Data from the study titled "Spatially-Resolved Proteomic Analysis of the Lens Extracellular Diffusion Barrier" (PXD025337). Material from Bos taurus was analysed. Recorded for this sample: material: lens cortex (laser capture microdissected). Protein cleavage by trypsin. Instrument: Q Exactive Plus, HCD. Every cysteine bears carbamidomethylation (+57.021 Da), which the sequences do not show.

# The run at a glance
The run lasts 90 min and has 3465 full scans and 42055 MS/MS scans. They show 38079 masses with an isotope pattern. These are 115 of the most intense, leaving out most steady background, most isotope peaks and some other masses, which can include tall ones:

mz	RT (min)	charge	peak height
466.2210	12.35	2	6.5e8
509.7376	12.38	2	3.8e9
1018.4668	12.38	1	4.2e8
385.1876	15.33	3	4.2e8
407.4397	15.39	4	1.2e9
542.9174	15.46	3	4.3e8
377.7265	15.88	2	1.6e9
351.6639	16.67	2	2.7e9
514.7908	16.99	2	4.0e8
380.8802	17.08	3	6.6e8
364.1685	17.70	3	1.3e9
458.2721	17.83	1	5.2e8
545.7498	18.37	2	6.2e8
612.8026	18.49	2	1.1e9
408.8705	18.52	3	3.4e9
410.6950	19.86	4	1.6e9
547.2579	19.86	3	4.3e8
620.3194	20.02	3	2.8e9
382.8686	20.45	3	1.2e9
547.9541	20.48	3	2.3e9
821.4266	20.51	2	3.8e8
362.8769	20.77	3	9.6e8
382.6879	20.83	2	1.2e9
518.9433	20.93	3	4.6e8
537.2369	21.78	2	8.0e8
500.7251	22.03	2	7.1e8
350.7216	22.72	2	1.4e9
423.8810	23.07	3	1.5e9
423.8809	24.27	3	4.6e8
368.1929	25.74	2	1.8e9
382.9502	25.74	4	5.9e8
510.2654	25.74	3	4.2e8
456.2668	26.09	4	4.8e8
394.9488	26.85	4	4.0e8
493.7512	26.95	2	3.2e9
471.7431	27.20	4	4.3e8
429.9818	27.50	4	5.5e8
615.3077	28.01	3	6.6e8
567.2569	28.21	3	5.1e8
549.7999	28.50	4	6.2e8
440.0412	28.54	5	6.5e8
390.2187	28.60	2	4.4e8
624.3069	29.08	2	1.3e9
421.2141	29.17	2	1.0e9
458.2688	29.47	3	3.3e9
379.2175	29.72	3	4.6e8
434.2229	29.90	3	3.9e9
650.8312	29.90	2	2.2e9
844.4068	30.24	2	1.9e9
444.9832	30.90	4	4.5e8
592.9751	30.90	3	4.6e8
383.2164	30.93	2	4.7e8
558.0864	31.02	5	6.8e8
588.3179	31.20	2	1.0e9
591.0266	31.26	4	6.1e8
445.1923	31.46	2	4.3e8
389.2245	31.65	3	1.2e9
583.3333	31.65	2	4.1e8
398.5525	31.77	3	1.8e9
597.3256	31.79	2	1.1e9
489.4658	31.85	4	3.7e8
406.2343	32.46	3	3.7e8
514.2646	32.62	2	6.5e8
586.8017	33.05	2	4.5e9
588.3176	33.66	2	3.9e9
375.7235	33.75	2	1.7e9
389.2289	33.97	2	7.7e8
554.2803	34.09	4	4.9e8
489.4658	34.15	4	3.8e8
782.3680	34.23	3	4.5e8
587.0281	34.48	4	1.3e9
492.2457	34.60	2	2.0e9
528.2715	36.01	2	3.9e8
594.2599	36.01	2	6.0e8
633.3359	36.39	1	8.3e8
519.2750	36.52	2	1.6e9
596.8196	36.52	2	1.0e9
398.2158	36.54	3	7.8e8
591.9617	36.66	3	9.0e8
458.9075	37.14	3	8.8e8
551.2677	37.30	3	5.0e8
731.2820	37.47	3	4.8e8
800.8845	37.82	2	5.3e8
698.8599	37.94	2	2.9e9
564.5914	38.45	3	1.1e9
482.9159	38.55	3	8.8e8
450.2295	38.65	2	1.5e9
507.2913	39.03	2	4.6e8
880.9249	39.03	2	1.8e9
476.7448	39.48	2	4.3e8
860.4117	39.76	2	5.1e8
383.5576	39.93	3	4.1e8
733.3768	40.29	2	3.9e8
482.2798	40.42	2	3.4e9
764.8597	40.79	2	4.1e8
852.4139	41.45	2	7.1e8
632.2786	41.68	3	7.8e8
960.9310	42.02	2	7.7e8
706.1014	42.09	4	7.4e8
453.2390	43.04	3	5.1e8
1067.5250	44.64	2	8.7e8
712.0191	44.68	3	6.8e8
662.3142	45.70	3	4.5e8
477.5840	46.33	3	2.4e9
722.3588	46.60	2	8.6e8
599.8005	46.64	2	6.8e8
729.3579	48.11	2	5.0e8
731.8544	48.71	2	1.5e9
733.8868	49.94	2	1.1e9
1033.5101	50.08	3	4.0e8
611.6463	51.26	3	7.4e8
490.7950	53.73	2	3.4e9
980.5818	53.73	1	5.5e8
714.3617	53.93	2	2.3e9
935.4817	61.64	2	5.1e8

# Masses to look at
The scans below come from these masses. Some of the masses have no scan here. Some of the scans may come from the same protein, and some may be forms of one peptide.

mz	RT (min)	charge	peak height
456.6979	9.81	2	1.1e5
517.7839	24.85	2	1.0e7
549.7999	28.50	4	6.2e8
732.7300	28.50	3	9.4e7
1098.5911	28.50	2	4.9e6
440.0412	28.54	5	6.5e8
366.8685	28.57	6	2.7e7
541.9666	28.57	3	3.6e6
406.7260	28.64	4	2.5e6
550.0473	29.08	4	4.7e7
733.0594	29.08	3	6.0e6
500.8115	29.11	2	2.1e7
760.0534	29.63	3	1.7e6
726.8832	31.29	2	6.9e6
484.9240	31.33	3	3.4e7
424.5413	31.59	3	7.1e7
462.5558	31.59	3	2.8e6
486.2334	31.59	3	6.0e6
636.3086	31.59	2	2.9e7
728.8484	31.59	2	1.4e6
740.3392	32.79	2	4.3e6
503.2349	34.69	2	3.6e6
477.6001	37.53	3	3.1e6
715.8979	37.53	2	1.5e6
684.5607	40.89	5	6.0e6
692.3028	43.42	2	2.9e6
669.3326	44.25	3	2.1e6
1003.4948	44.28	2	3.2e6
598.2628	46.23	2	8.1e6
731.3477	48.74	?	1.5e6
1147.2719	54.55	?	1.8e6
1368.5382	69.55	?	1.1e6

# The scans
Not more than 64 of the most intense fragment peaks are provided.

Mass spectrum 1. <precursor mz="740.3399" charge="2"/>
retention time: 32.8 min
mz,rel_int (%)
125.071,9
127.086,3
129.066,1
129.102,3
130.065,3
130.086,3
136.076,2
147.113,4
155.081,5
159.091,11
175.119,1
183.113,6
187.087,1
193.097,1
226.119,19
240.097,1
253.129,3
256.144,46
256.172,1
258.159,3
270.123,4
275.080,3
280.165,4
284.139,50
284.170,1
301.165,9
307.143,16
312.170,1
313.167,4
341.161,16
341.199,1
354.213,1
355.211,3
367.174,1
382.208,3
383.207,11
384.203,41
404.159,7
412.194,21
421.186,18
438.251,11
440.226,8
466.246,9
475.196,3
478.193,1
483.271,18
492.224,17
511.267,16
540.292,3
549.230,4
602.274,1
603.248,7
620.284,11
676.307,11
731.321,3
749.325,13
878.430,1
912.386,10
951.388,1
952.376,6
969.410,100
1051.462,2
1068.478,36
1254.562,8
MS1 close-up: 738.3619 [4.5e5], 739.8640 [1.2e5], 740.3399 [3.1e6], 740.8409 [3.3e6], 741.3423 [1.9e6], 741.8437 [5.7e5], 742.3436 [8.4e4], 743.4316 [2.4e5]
Proposed peptides: {"AGPWVGYEQANCK": "99%"}
Source protein: Beta-crystallin B2 (CRYBB2, P02522)
Fragment matches:
mz,ion
127.086,internal GP-CO
129.066,b2
129.102,y1-H2O
130.086,y1-NH3
136.076,imm Y
147.113,y1
155.081,internal GP
159.091,imm W
226.119,b3
256.144,internal PW-CO
275.080,internal NC
284.139,internal PW
307.143,y2
341.161,internal GPW
383.207,internal PWV
384.203,a4
404.159,y3-NH3
412.194,b4
421.186,y3
440.226,internal GPWV
475.196,y4-NH3
478.193,internal GYEQ
483.271,a5
492.224,y4
511.267,b5
620.284,y5
676.307,y11^2+
749.325,y6
912.386,y7
952.376,y8-NH3
969.410,y8
1068.478,y9
1254.562,y10

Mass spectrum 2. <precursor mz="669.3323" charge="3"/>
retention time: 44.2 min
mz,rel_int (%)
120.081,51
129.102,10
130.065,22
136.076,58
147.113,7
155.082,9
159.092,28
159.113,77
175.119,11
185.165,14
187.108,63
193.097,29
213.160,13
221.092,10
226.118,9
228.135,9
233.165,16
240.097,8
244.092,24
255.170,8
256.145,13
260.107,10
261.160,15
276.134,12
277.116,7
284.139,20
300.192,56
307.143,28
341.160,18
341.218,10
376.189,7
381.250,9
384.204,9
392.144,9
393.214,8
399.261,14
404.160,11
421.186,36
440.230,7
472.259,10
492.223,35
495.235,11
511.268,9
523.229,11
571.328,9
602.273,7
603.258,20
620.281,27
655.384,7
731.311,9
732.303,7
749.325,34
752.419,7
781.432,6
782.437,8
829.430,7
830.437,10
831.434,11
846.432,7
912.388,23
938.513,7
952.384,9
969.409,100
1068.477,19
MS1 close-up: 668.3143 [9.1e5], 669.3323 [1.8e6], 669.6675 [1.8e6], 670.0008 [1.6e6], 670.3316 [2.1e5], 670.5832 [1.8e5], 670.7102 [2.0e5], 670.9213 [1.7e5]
Relative to scan 1, this peptide measures about 526.31 Da heavier. The peaks in common include scan 1's y2, y3, y4, y5, y6, y7, y8 and y9. Moved by the same mass: that scan's b2 to 655.384 (b7 here), b4 to 938.513 (b9 here).
Proposed peptides: {"SVLVQAGPWVGYEQANCK": "99%"}
Source protein: Beta-crystallin B2 (CRYBB2, P02522)
Fragment matches:
mz,ion
129.102,y1-H2O
136.076,imm Y
147.113,y1
155.082,internal GP
159.092,imm W
159.113,a2
185.165,internal VL-CO
187.108,b2
193.097,internal GY-CO
213.160,internal VL
221.092,internal GY
226.118,internal AGP
228.135,internal VQ
256.145,internal PW-CO
284.139,internal PW
300.192,b3
307.143,y2
341.160,internal GPW
341.218,internal LVQ
381.250,b4-H2O
399.261,b4
404.160,y3-NH3
421.186,y3
440.230,internal GPWV
492.223,y4
603.258,y5-NH3
620.281,y5
655.384,b7
731.311,y6-H2O
732.303,y6-NH3
749.325,y6
912.388,y7
938.513,b9
952.384,y8-NH3
969.409,y8
1068.477,y9

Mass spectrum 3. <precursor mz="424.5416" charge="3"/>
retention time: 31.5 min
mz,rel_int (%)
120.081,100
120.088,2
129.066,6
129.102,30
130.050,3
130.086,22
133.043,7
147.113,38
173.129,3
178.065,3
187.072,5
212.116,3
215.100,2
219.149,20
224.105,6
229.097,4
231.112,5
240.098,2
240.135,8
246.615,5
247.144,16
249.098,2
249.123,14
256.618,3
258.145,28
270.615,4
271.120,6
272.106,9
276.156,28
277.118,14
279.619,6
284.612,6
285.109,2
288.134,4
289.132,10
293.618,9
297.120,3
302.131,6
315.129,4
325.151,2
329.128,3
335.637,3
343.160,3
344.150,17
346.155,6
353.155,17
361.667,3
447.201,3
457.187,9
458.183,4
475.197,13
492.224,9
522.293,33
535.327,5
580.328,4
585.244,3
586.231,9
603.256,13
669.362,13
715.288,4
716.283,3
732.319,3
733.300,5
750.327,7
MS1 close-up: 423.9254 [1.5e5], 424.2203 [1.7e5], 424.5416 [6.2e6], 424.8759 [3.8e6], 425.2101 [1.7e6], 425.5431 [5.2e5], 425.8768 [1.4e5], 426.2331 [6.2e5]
Proposed peptides: {"CKGEQFVFEK": "99%"}
Source protein: Beta-crystallin B2 (CRYBB2, P02522)
Fragment matches:
mz,ion
120.081,imm F
129.102,y1-H2O
130.086,y1-NH3
133.043,a1
147.113,y1
187.072,internal GE
212.116,y3^2+
219.149,internal FV-CO
229.097,b4-H2O^2+
247.144,internal FV
249.123,internal FE-CO
258.145,y2-H2O
271.120,b2-H2O
272.106,b2-NH3
276.156,y2
277.118,internal FE
289.132,b2
293.618,b5-NH3^2+
297.120,internal GEQ-H2O
302.131,b5^2+
315.129,internal GEQ
329.128,b3-NH3
346.155,b3
447.201,a4
457.187,b4-H2O
475.197,b4
522.293,y4
585.244,b5-H2O
586.231,b5-NH3
603.256,b5
669.362,y5
732.319,b6-H2O
733.300,b6-NH3
750.327,b6

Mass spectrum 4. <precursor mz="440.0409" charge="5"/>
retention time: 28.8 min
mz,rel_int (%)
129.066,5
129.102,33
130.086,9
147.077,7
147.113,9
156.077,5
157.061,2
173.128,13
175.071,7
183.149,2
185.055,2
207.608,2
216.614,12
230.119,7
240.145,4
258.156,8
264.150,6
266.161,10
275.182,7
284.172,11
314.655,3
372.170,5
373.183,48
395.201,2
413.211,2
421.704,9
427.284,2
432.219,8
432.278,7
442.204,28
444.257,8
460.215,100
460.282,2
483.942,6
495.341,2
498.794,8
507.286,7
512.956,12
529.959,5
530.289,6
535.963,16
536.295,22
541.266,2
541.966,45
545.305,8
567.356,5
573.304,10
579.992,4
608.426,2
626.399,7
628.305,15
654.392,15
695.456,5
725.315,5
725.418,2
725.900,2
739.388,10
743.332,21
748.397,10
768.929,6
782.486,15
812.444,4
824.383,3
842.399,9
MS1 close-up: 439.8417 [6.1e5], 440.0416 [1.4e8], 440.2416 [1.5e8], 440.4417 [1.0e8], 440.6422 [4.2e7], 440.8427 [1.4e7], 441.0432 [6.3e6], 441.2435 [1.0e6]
Proposed peptides: {"RTDSLSSLRPIKVDSQEHK": "99%"}
Source protein: Beta-crystallin B2 (CRYBB2, P02522)
Fragment matches:
mz,ion
129.102,y1-H2O
130.086,y1-NH3
147.077,internal SS-CO
147.113,y1
157.061,internal SS-H2O
175.071,internal SS
240.145,b2-H2O
258.156,b2
266.161,y2-H2O
284.172,y2
314.655,y5^2+
372.170,y6^2+
373.183,b3
395.201,y3-H2O
413.211,y3
421.704,y7^2+
432.219,a4
442.204,b4-H2O
444.257,internal SSLR
460.215,b4
483.942,y12^3+
495.341,internal RPIK
512.956,y13^3+
541.966,y14^3+
545.305,a5
573.304,b5
628.305,y5
725.315,y6-H2O
725.418,y12^2+
743.332,y6
768.929,y13^2+
812.444,y14^2+
824.383,y7-H2O
842.399,y7

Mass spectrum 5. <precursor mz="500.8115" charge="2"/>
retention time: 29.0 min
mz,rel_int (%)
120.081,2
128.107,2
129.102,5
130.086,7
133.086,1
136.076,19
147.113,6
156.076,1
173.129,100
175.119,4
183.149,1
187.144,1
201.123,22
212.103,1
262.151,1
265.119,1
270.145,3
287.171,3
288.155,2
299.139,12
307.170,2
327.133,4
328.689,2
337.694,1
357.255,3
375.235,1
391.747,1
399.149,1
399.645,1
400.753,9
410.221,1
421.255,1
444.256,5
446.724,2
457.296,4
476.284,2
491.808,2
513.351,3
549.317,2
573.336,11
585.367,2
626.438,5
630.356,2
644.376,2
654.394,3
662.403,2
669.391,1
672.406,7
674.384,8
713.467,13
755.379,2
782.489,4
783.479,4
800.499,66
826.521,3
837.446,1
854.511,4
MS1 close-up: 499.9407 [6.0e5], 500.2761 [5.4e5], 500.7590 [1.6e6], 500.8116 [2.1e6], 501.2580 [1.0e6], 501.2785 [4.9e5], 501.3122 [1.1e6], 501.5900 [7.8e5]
Proposed peptides: {"SLSSLRPIK": "99%"}
Source protein: Beta-crystallin B2 (CRYBB2, P02522)
Fragment matches:
mz,ion
129.102,y1-H2O
130.086,y1-NH3
147.113,y1
173.129,a2
201.123,b2
270.145,b3-H2O
288.155,b3
391.747,y7-H2O^2+
400.753,y7^2+
444.256,internal SSLR
457.296,y8^2+
491.808,parent-H2O^2+
513.351,y4
626.438,y5
644.376,b6
713.467,y6
782.489,y7-H2O
783.479,y7-NH3
800.499,y7
854.511,b8

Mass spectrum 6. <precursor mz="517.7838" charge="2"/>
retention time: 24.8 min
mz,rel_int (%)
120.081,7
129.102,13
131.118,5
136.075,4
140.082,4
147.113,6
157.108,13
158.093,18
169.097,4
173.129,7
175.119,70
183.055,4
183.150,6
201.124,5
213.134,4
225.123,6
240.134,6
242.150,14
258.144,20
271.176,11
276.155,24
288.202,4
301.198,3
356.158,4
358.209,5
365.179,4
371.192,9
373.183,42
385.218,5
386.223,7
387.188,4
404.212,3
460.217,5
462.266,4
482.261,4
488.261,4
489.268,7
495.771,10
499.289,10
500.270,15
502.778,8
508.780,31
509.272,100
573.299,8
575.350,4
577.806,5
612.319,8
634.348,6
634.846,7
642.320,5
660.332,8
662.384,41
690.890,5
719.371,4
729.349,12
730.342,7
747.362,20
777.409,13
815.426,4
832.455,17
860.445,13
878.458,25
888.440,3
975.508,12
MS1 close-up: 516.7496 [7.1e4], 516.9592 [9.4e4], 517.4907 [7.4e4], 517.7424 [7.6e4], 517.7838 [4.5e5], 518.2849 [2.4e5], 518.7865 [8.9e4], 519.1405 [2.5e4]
Relative to scan 4, this peptide measures about 1161.62 Da lighter. Shared peaks include that scan's b3, b4 and b5.
Proposed peptides: {"RTDSLSSLR": "99%"}
Source protein: Beta-crystallin B2 (CRYBB2, P02522)
Fragment matches:
mz,ion
157.108,y1-H2O
158.093,y1-NH3
173.129,internal SL-CO
175.119,y1
201.124,internal SL
271.176,y2-NH3
288.202,y2
356.158,b3-NH3
358.209,y3-NH3
365.179,b7-H2O^2+
373.183,b3
460.217,b4
462.266,y4
508.780,parent-H2O^2+
509.272,parent-NH3^2+
573.299,b5
575.350,y5
642.320,b6-H2O
660.332,b6
662.384,y6
719.371,a7
729.349,b7-H2O
730.342,b7-NH3
747.362,b7
777.409,y7
832.455,a8
860.445,b8
878.458,y8

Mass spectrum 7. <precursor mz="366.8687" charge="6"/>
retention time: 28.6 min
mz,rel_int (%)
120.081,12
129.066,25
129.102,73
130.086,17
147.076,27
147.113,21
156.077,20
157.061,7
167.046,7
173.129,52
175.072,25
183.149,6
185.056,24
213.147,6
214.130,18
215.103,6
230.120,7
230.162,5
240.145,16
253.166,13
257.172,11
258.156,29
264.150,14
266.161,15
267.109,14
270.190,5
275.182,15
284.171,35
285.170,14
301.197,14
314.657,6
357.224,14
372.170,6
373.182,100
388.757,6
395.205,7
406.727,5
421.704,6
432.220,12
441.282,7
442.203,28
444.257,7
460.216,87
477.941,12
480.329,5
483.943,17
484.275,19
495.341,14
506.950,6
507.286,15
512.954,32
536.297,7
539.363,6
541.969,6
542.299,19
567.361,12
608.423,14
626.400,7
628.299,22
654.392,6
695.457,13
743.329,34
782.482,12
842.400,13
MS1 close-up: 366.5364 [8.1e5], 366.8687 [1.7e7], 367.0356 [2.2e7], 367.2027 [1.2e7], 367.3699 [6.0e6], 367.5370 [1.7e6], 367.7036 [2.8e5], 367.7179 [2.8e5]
The same neutral mass as scan 4, at another charge and at about the same time. The peaks in common include scan 4's y5^2+, y6, y6^2+, y7, y7^2+, y12^3+, y13^3+ and y14^3+.
Proposed peptides: {"RTDSLSSLRPIKVDSQEHK": "99%"}
Source protein: Beta-crystallin B2 (CRYBB2, P02522)
Fragment matches:
mz,ion
129.102,y1-H2O
130.086,y1-NH3
147.076,internal SS-CO
147.113,y1
157.061,internal SS-H2O
175.072,internal SS
215.103,internal VD
230.162,a2
240.145,b2-H2O
258.156,b2
266.161,y2-H2O
267.109,internal EH
270.190,internal LR
284.171,y2
314.657,y5^2+
357.224,internal SLR
372.170,y6^2+
373.182,b3
395.205,y3-H2O
421.704,y7^2+
432.220,a4
442.203,b4-H2O
444.257,internal SSLR
460.216,b4
480.329,internal LRPI
483.943,y12^3+
484.275,y12^3+ 13C
495.341,internal RPIK
512.954,y13^3+
541.969,y14^3+
542.299,y9^2+
628.299,y5
743.329,y6
842.400,y7

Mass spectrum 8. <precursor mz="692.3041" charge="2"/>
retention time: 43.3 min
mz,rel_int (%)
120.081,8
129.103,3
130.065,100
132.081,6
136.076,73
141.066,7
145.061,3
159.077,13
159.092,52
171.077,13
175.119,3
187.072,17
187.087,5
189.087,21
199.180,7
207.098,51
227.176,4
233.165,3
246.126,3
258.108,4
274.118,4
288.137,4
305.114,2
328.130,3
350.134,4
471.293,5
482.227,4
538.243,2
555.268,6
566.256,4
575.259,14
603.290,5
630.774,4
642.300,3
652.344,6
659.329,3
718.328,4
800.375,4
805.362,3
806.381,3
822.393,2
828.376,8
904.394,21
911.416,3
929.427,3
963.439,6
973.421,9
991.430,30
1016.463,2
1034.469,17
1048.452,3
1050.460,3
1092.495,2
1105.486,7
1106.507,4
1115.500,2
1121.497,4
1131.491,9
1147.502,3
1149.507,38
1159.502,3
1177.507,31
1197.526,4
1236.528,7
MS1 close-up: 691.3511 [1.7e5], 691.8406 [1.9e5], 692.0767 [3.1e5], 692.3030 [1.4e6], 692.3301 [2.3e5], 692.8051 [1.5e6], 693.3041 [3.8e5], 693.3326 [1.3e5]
Proposed peptides: {"GEYPRWDSWTS": "99%"}
Source protein: Beta-crystallin B2 (CRYBB2, P02522)
Fragment matches:
mz,ion
136.076,imm Y
159.077,a2
159.092,imm W
187.072,b2
189.087,y2-H2O
207.098,y2
246.126,internal SW-CO
274.118,internal SW
350.134,b3
555.268,internal PRWD
603.290,b5
630.774,b10-H2O^2+
642.300,internal PRWDS
828.376,internal PRWDSW
904.394,b7
973.421,b8-H2O
991.430,b8
1016.463,y8-H2O
1034.469,y8
1149.507,a9
1159.502,b9-H2O
1177.507,b9
1197.526,y9

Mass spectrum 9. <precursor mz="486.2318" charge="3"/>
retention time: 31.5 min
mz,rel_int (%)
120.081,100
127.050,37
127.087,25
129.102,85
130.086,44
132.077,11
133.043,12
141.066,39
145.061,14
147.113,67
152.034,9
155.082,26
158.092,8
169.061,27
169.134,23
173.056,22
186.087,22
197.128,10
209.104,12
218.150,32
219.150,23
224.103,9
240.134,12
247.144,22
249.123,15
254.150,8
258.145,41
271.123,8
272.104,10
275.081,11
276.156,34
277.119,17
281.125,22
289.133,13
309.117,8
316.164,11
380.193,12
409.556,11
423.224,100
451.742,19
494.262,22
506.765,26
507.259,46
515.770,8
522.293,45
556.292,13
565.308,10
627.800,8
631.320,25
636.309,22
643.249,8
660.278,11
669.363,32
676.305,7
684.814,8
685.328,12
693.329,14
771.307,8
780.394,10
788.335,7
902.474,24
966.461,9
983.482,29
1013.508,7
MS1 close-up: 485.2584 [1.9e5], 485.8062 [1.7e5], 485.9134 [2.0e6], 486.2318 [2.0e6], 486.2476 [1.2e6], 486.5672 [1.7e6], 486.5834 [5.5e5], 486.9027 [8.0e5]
Relative to scan 3, this peptide measures about 185.07 Da heavier. The two peak together, so the shorter may have broken off the longer in the ion source. The peaks in common include that scan's y1, y2, y4 and y5. Shifted by that mass: scan 3's b4 to 660.278 (b6 here), b5 to 788.335 (b7 here).
Proposed peptides: {"ANCKGEQFVFEK": "90%"}
Source protein: Beta-crystallin B2 (CRYBB2, P02522)
Fragment matches:
mz,ion
120.081,imm F
129.102,y1-H2O
130.086,y1-NH3
133.043,imm C(cam)
147.113,y1
158.092,a2
169.061,b2-NH3
186.087,b2
219.150,internal FV-CO
247.144,internal FV
249.123,internal FE-CO
258.145,y2-H2O
275.081,internal NC
276.156,y2
277.119,internal FE
289.133,internal CK
423.224,y3
522.293,y4
556.292,y9^2+
627.800,y10-NH3^2+
636.309,y10^2+
643.249,b6-NH3
660.278,b6
669.363,y5
684.814,y11-NH3^2+
693.329,y11^2+
771.307,b7-NH3
780.394,y6-NH3
788.335,b7
966.461,y8-NH3
983.482,y8

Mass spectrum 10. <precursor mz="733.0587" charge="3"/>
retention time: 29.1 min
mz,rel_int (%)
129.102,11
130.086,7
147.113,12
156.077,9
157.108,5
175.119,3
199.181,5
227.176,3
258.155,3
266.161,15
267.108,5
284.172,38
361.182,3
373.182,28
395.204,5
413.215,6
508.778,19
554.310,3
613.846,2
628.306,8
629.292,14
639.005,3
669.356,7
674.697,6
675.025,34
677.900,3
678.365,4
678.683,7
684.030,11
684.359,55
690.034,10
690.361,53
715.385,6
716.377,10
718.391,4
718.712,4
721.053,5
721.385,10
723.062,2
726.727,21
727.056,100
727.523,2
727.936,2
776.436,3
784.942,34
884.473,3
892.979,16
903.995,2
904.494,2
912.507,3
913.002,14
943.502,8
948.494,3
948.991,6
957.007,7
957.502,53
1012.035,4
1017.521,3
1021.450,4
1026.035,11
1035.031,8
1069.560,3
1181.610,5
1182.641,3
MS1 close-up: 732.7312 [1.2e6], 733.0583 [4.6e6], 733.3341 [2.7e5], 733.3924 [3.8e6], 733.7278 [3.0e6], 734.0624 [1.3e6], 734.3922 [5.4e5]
Compared with scan 7, this peptide measures about 0.99 Da heavier. The peaks in common include that scan's b2, b3, y1 and y2. Moved by the same mass: scan 7's y5 to 629.292.
Proposed peptides: {"RTDSLSSLRPIKVDSQ[Deamidated]EHK": "98%"}
Source protein: Beta-crystallin B2 (CRYBB2, P02522)
Fragment matches:
mz,ion
129.102,y1-H2O
130.086,y1-NH3
147.113,y1
258.155,b2
266.161,y2-H2O
267.108,internal EH
284.172,y2
373.182,b3
395.204,y3-H2O
413.215,y3
508.778,b9^2+
613.846,b11^2+
629.292,y5
669.356,y11^2+
677.900,b12^2+
727.056,parent-H2O^3+
776.436,b14-NH3^2+
784.942,b14^2+
884.473,b16-NH3^2+
892.979,b16^2+
903.995,y16-H2O^2+
904.494,y16-H2O^2+ 13C
913.002,y16^2+
948.494,b17-H2O^2+
948.991,b17-NH3^2+
957.502,b17^2+
1012.035,y18-H2O^2+
1017.521,b18-NH3^2+
1026.035,b18^2+
1181.610,y10

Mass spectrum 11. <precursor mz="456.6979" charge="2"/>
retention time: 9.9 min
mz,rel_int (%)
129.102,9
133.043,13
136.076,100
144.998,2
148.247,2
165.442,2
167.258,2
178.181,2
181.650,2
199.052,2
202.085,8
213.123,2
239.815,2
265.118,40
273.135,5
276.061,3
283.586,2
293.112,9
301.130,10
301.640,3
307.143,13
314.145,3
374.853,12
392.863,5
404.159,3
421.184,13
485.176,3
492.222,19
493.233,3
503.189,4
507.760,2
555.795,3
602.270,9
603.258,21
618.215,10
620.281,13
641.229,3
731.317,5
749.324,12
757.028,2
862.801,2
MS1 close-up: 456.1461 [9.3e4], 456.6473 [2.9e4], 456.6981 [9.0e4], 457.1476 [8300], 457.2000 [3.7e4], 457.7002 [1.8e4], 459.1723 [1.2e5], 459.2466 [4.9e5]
Relative to scan 1, this peptide measures about 567.28 Da lighter. Shared peaks include scan 1's y2, y3, y4, y5 and y6.
Proposed peptides: {"YEQANCK": "99%"}
Source protein: Beta-crystallin B2 (CRYBB2, P02522)
Fragment matches:
mz,ion
129.102,y1-H2O
133.043,imm C(cam)
136.076,imm Y
265.118,a2
293.112,b2
307.143,y2
314.145,internal QAN
404.159,y3-NH3
421.184,y3
492.222,y4
603.258,y5-NH3
620.281,y5
731.317,y6-H2O
749.324,y6

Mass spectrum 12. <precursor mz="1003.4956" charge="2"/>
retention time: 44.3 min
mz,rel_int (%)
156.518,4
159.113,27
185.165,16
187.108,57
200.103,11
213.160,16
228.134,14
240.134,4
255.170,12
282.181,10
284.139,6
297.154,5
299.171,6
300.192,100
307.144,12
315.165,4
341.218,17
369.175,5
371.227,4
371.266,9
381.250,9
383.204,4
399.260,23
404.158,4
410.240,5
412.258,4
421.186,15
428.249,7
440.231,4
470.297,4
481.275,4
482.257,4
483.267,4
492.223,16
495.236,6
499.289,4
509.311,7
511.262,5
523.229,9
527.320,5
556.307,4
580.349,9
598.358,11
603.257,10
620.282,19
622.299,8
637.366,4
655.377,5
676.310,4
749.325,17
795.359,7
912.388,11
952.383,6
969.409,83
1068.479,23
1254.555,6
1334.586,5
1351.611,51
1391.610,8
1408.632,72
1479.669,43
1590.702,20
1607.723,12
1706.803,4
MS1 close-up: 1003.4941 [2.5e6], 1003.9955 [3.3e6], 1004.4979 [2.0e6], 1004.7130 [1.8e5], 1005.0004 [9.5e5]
Same neutral mass as scan 2, in a different charge state and at about the same time. Recurring here: scan 2's y2, y3, y4, y5, y6, y7, y8 and y9.
Proposed peptides: {"SVLVQAGPWVGYEQANCK": "99%"}
Source protein: Beta-crystallin B2 (CRYBB2, P02522)
Fragment matches:
mz,ion
159.113,a2
185.165,internal VL-CO
187.108,b2
200.103,internal QA
213.160,internal VL
228.134,internal VQ
282.181,b3-H2O
284.139,internal PW
299.171,internal VQA
300.192,b3
307.144,y2
341.218,internal LVQ
371.266,a4
381.250,b4-H2O
399.260,b4
404.158,y3-NH3
412.258,internal LVQA
421.186,y3
440.231,internal GPWV
492.223,y4
509.311,b5-H2O
527.320,b5
580.349,b6-H2O
598.358,b6
603.257,y5-NH3
620.282,y5
637.366,b7-H2O
655.377,b7
676.310,y11^2+
749.325,y6
795.359,y14-H2O^2+
912.388,y7
952.383,y8-NH3
969.409,y8
1068.479,y9
1254.555,y10
1334.586,y11-NH3
1351.611,y11
1391.610,y12-NH3
1408.632,y12
1479.669,y13
1590.702,y14-NH3
1607.723,y14
1706.803,y15

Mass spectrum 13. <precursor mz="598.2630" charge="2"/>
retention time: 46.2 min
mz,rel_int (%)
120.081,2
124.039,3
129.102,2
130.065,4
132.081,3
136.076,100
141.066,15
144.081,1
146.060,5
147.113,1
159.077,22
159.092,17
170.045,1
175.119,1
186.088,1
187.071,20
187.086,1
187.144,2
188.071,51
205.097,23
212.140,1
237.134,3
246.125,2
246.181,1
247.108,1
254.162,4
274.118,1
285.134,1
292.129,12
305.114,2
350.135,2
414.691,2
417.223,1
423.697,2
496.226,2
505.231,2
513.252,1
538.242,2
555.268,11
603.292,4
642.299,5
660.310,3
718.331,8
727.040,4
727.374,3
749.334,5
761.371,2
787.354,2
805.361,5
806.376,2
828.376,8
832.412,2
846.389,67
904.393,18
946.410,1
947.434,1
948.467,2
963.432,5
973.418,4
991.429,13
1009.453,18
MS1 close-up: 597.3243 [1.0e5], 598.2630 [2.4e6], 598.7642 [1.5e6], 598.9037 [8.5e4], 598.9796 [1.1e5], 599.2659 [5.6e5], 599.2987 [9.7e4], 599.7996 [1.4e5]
Compared with scan 8, the neutral mass is about 188.08 Da lighter. Recurring here: that scan's b2, b3, b5, b7 and b8. Shifted by that mass: scan 8's y8 to 846.389 (y6 here), y9 to 1009.453 (y7 here).
Proposed peptides: {"GEYPRWDSW": "99%"}
Source protein: Beta-crystallin B2 (CRYBB2, P02522)
Fragment matches:
mz,ion
136.076,imm Y
159.077,a2
159.092,imm W
187.071,b2
187.086,y1-H2O
205.097,y1
254.162,internal PR
274.118,y2-H2O
292.129,y2
350.135,b3
414.691,y6-H2O^2+
417.223,internal YPR
423.697,y6^2+
505.231,y7^2+
555.268,internal PRWD
603.292,b5
642.299,internal PRWDS
749.334,y5
828.376,y6-H2O
846.389,y6
904.393,b7
963.432,a8
973.418,b8-H2O
991.429,b8
1009.453,y7

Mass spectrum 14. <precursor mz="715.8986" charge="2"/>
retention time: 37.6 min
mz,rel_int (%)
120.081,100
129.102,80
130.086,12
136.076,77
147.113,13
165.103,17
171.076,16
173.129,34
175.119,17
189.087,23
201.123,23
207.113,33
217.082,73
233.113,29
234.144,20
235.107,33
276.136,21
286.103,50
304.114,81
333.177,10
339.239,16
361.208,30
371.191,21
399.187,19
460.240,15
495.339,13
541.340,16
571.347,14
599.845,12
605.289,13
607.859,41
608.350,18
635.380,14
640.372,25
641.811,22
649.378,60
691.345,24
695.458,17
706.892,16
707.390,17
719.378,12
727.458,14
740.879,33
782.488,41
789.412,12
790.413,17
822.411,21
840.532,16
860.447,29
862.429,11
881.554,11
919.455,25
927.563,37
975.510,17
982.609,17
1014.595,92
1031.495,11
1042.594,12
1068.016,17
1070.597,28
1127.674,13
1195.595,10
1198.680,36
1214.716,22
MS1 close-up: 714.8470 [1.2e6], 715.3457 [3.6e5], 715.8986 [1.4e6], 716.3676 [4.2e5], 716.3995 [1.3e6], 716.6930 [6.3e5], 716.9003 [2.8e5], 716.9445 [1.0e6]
Proposed peptides: {"TDSLSSLRPIKVD": "99%"}
Source protein: Beta-crystallin B2 (CRYBB2, P02522)
Fragment matches:
mz,ion
173.129,internal SL-CO
189.087,a2
201.123,internal SL
217.082,b2
233.113,y2
286.103,b3-H2O
304.114,b3
339.239,internal PIK
361.208,y3
399.187,b4-H2O
495.339,internal RPIK
571.347,y5
599.845,b11^2+
607.859,y11^2+
640.372,b12-H2O^2+
649.378,b12^2+
706.892,parent-H2O^2+
707.390,parent-NH3^2+
840.532,y7
860.447,b8
927.563,y8
1014.595,y9
1127.674,y10
1198.680,b11
1214.716,y11

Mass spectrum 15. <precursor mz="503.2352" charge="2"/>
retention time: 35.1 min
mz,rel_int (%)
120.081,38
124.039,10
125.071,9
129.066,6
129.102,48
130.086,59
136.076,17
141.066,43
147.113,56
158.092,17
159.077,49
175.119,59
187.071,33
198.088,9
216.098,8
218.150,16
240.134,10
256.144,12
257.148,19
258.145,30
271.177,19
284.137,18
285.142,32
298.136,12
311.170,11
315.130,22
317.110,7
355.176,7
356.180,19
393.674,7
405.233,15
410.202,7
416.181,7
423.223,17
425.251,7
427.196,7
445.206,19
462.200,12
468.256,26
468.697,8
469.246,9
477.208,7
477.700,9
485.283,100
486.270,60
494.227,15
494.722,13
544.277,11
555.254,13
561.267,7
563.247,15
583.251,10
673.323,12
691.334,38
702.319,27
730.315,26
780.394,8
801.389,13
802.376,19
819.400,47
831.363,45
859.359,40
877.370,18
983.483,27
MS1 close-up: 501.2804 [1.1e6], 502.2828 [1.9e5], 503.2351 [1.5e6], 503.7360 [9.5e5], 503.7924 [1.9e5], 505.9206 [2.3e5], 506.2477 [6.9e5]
Proposed peptides: {"GEQFVFEK with a sodium ion in place of a proton (+21.982 Da); the site is not settled": "90%"}
Source protein: Beta-crystallin B2 (CRYBB2, P02522)
Fragment matches:
mz,ion
120.081,imm F
129.102,y1-H2O
130.086,y1-NH3
147.113,y1
159.077,a2
187.071,b2
298.136,y2
315.130,b3
410.202,y6^2+
427.196,y3-H2O
445.206,y3
462.200,b4
494.227,parent-H2O^2+
494.722,parent-NH3^2+
544.277,y4
561.267,b5
801.389,y6-H2O
802.376,y6-NH3
819.400,y6
831.363,a7
859.359,b7

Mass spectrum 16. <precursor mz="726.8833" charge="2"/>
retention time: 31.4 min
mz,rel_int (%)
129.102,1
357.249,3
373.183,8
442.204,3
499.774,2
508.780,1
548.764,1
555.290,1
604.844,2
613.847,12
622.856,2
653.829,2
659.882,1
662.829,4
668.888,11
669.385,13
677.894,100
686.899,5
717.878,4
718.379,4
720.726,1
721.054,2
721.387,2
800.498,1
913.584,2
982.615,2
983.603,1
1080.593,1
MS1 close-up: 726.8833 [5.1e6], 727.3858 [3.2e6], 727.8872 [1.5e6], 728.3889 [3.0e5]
Proposed peptides: {"RTDS[Phospho]LSSLRPIK": "90%"}
Source protein: Beta-crystallin B2 (CRYBB2, P02522)
Fragment matches:
mz,ion
129.102,y1-H2O
357.249,y3
373.183,b3
442.204,b4-H3PO4
499.774,b9-H3PO4^2+
548.764,b9^2+
555.290,b5-H3PO4
604.844,b11-H3PO4^2+
653.829,b11^2+
677.894,parent-H3PO4^2+
717.878,parent-H2O^2+
718.379,parent-H2O^2+ 13C
800.498,y7
913.584,y8

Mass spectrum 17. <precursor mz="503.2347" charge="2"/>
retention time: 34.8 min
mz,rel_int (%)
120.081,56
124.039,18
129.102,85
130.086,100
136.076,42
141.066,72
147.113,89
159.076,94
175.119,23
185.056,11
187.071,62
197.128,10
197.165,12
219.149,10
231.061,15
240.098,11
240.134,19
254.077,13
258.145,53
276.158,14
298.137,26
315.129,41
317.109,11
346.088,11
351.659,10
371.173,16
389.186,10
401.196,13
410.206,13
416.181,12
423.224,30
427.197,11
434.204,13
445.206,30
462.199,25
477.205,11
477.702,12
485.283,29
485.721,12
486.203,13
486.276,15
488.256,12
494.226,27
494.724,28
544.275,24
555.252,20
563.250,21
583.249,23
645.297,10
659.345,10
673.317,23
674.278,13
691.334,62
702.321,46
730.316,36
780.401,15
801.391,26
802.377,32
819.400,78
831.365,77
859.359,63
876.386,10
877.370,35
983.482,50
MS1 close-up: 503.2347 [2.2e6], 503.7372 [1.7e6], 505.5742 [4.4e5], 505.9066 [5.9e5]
Proposed peptides: unassigned

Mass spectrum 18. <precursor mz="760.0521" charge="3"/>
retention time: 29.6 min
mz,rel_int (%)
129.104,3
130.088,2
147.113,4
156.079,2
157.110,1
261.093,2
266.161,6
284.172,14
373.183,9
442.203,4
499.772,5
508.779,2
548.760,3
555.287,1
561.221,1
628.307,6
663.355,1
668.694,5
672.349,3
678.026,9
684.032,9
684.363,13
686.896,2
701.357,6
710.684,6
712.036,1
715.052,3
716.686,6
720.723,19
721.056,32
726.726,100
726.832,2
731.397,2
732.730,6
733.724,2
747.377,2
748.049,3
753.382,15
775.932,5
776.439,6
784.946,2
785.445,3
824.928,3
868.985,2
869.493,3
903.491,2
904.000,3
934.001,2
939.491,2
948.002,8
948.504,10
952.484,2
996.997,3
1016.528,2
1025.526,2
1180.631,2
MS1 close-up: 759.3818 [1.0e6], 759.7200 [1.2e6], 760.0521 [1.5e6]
Proposed peptides: {"RTDS[Phospho]LSSLRPIKVDSQEHK via the M+2 peak": "85%"}
Source protein: Beta-crystallin B2 (CRYBB2, P02522)
Fragment matches:
mz,ion
130.088,y1-NH3
147.113,y1
266.161,y2-H2O
284.172,y2
373.183,b3
442.203,b4-H3PO4
499.772,b9-H3PO4^2+
548.760,b9^2+
555.287,b5-H3PO4
628.307,y5
726.726,parent-H3PO4^3+
753.382,parent-H2O^3+
775.932,b14-H3PO4^2+
776.439,b14-H3PO4^2+ 13C
824.928,b14^2+
868.985,y15^2+
869.493,y15^2+ 13C
903.491,y16-H3PO4^2+
904.000,y16-H3PO4^2+ 13C
948.002,b17-H3PO4^2+
948.504,b17-H3PO4^2+ 13C
952.484,y16^2+
996.997,b17^2+
1016.528,b18-H3PO4^2+
1180.631,y10

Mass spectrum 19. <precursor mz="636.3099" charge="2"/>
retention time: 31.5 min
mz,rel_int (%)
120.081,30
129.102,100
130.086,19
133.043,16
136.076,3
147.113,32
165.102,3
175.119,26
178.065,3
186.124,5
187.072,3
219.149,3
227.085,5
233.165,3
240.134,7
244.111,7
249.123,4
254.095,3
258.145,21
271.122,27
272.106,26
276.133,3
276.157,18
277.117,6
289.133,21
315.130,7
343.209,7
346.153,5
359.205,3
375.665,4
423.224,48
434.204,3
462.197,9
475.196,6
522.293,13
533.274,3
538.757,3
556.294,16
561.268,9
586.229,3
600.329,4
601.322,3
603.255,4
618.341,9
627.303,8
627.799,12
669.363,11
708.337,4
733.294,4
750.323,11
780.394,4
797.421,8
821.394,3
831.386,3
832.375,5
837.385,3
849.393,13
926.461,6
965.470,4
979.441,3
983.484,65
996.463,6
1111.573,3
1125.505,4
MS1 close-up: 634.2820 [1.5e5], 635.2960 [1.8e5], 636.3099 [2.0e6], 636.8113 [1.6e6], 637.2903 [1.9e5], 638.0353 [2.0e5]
Same neutral mass as scan 3, at another charge and at about the same time. Recurring here: that scan's b3, b4, b5, b6, y1, y2, y4 and y5.
Proposed peptides: {"CKGEQFVFEK": "99%"}
Source protein: Beta-crystallin B2 (CRYBB2, P02522)
Fragment matches:
mz,ion
120.081,imm F
129.102,y1-H2O
130.086,y1-NH3
133.043,a1
147.113,y1
186.124,internal KG
187.072,internal GE
249.123,internal FE-CO
258.145,y2-H2O
271.122,b2-H2O
272.106,b2-NH3
276.133,internal QF
276.157,y2
277.117,internal FE
289.133,b2
315.130,internal GEQ
346.153,b3
375.665,b6^2+
423.224,y3
462.197,internal GEQF
475.196,b4
522.293,y4
556.294,y9^2+
586.229,b5-NH3
603.255,b5
627.303,parent-H2O^2+
627.799,parent-NH3^2+
669.363,y5
733.294,b6-NH3
750.323,b6
780.394,y6-NH3
797.421,y6
821.394,a7
831.386,b7-H2O
849.393,b7
926.461,y7
965.470,y8-H2O
979.441,b8-NH3
983.484,y8
996.463,b8
1111.573,y9
1125.505,b9

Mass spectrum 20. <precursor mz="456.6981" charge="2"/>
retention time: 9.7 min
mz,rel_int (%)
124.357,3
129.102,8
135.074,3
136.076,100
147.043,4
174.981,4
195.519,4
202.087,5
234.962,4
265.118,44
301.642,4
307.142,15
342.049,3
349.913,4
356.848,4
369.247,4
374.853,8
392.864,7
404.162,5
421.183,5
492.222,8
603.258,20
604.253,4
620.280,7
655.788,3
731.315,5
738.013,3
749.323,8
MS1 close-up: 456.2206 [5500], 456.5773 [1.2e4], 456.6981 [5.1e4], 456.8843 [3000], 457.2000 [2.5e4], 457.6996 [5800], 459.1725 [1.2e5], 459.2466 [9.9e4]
Same precursor as scan 11 and at about the same time. Shared peaks include scan 11's y2, y3, y4, y5 and y6.
Proposed peptides: {"YEQANCK": "99%"}
Source protein: Beta-crystallin B2 (CRYBB2, P02522)
Fragment matches:
mz,ion
129.102,y1-H2O
136.076,imm Y
265.118,a2
307.142,y2
404.162,y3-NH3
421.183,y3
492.222,y4
603.258,y5-NH3
620.280,y5
731.315,y6-H2O
749.323,y6

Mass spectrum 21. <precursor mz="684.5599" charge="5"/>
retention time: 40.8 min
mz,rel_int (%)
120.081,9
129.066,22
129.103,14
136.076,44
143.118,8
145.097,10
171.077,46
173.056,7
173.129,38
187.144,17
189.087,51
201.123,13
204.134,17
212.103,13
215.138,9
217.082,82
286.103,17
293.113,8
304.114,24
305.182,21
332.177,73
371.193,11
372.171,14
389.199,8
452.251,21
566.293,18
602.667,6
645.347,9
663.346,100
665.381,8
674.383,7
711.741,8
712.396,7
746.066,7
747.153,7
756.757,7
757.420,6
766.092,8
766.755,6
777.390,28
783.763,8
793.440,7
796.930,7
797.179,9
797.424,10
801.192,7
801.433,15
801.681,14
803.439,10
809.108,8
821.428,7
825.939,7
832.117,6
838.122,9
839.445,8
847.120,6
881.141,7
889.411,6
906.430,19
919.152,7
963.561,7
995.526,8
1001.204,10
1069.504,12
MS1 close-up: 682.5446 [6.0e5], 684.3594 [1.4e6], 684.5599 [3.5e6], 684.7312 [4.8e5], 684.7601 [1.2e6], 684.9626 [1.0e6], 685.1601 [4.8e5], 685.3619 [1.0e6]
Proposed peptides: {"TDSLSSLRPIKVDSQEHKITLYENPNFTGK via the M+1 peak": "90%"}
Source protein: Beta-crystallin B2 (CRYBB2, P02522)
Fragment matches:
mz,ion
120.081,imm F
129.103,y1-H2O
136.076,imm Y
173.129,internal SL-CO
187.144,internal IT-CO
189.087,a2
201.123,internal SL
204.134,y2
212.103,internal NP
215.138,internal IT
217.082,b2
286.103,b3-H2O
293.113,internal YE
304.114,b3
305.182,y3
332.177,y6^2+
389.199,y7^2+
452.251,y4
566.293,y5
663.346,y6
746.066,b20^3+
777.390,y7
783.763,b21^3+
838.122,b22^3+
881.141,b23^3+
889.411,y8-NH3
906.430,y8
919.152,b24^3+
1001.204,y26^3+
1069.504,y9

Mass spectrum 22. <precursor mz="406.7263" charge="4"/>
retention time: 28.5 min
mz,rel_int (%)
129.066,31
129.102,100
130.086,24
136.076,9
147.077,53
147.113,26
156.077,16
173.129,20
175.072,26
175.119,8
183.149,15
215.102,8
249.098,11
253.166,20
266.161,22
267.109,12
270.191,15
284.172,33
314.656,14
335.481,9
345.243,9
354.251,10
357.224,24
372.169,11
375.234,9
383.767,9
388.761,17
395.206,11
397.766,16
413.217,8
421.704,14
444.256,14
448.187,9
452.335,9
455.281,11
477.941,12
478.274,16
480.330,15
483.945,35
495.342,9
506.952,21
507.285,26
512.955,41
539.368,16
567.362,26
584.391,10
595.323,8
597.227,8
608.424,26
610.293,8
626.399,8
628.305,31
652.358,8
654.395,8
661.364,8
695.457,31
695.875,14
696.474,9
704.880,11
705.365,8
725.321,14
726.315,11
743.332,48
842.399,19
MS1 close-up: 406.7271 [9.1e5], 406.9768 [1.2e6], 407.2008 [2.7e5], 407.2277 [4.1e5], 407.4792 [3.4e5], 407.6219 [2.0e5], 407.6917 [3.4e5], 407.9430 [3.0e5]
Compared with scan 4, this peptide measures about 572.29 Da lighter. Recurring here: that scan's y5, y5^2+, y6, y6^2+, y7, y7^2+, y12^3+ and y13^3+.
Proposed peptides: {"SSLRPIKVDSQEHK": "99%"}
Source protein: Beta-crystallin B2 (CRYBB2, P02522)
Fragment matches:
mz,ion
129.102,y1-H2O
130.086,y1-NH3
147.077,a2
147.113,y1
175.072,b2
266.161,y2-H2O
284.172,y2
314.656,y5^2+
357.224,internal SLR
372.169,y6^2+
395.206,y3-H2O
413.217,y3
421.704,y7^2+
444.256,b4
480.330,internal LRPI
483.945,y12^3+
495.342,internal RPIK
512.955,y13^3+
610.293,y5-H2O
626.399,a6
628.305,y5
654.395,b6
725.321,y6-H2O
743.332,y6
842.399,y7

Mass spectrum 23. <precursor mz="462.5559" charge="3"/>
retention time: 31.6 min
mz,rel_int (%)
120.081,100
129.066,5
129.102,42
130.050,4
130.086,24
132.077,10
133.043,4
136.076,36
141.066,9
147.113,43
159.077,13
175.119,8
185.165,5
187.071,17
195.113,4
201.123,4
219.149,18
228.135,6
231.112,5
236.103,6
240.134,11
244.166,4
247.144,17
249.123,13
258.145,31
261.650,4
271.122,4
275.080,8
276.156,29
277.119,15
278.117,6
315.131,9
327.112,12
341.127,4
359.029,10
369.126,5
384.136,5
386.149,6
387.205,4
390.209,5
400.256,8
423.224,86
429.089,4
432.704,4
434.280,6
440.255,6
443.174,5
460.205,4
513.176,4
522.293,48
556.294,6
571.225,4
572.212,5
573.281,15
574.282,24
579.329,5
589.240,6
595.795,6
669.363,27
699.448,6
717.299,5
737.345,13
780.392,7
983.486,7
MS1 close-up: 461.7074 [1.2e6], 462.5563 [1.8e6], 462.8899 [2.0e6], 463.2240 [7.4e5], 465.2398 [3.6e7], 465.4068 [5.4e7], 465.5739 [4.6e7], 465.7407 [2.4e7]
Against scan 9, the neutral mass is about 71.03 Da lighter. The two peak together, so the shorter may have broken off the longer in the ion source. The peaks in common include scan 9's y1, y2, y3, y4, y5, y8 and y9^2+. Shifted by that mass: that scan's b6 to 589.240 (b5 here), b7 to 717.299 (b6 here).
Proposed peptides: {"NCKGEQFVFEK": "99%"}
Source protein: Beta-crystallin B2 (CRYBB2, P02522)
Fragment matches:
mz,ion
120.081,imm F
129.102,y1-H2O
130.086,y1-NH3
133.043,imm C(cam)
147.113,y1
159.077,internal GE-CO
187.071,internal GE
219.149,internal FV-CO
247.144,internal FV
249.123,internal FE-CO
258.145,y2-H2O
261.650,y4^2+
275.080,b2
276.156,y2
277.119,internal FE
315.131,internal GEQ
386.149,b3-NH3
390.209,y6-H2O^2+
423.224,y3
443.174,b4-NH3
522.293,y4
556.294,y9^2+
571.225,b5-H2O
572.212,b5-NH3
589.240,b5
669.363,y5
717.299,b6
780.392,y6-NH3
983.486,y8

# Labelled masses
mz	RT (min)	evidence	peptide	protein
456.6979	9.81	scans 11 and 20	YEQANCK	CRYBB2
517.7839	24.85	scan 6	RTDSLSSLR	CRYBB2
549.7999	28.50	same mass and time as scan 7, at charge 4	RTDSLSSLRPIKVDSQEHK	CRYBB2
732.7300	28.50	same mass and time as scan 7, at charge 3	RTDSLSSLRPIKVDSQEHK	CRYBB2
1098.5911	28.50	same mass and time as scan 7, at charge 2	RTDSLSSLRPIKVDSQEHK	CRYBB2
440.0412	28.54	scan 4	RTDSLSSLRPIKVDSQEHK	CRYBB2
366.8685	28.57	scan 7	RTDSLSSLRPIKVDSQEHK	CRYBB2
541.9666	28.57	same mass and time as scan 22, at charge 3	SSLRPIKVDSQEHK	CRYBB2
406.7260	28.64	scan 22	SSLRPIKVDSQEHK	CRYBB2
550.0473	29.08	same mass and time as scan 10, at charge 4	RTDSLSSLRPIKVDSQ[Deamidated]EHK	CRYBB2
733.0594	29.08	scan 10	RTDSLSSLRPIKVDSQ[Deamidated]EHK	CRYBB2
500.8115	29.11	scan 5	SLSSLRPIK	CRYBB2
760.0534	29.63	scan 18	RTDS[Phospho]LSSLRPIKVDSQEHK via the M+2 peak	CRYBB2
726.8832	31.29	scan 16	RTDS[Phospho]LSSLRPIK	CRYBB2
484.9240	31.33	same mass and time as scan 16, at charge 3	RTDS[Phospho]LSSLRPIK	CRYBB2
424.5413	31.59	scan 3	CKGEQFVFEK	CRYBB2
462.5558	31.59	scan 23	NCKGEQFVFEK	CRYBB2
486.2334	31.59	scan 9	ANCKGEQFVFEK	CRYBB2
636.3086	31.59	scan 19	CKGEQFVFEK	CRYBB2
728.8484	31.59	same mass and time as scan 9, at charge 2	ANCKGEQFVFEK	CRYBB2
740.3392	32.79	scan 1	AGPWVGYEQANCK	CRYBB2
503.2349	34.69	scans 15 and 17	GEQFVFEK, carrying a sodium ion in place of a proton (+21.982 Da) at an undetermined site	CRYBB2
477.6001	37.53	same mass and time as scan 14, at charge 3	TDSLSSLRPIKVD	CRYBB2
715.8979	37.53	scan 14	TDSLSSLRPIKVD	CRYBB2
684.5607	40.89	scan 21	TDSLSSLRPIKVDSQEHKITLYENPNFTGK via the M+1 peak	CRYBB2
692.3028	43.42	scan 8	GEYPRWDSWTS	CRYBB2
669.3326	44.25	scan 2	SVLVQAGPWVGYEQANCK	CRYBB2
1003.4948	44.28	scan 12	SVLVQAGPWVGYEQANCK	CRYBB2
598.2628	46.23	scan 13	GEYPRWDSW	CRYBB2
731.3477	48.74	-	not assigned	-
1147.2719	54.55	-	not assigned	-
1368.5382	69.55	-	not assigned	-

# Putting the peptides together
- Scans 1, 2, 3, 4, 5, 6, 7, 8, 9, 10, 11, 12, 13, 14, 15, 16, 18, 19, 20, 21, 22 and 23: 16 peptides of Beta-crystallin B2 (CRYBB2, P02522). These scans cover residues 51-87 and 90-120 of its 205 residues.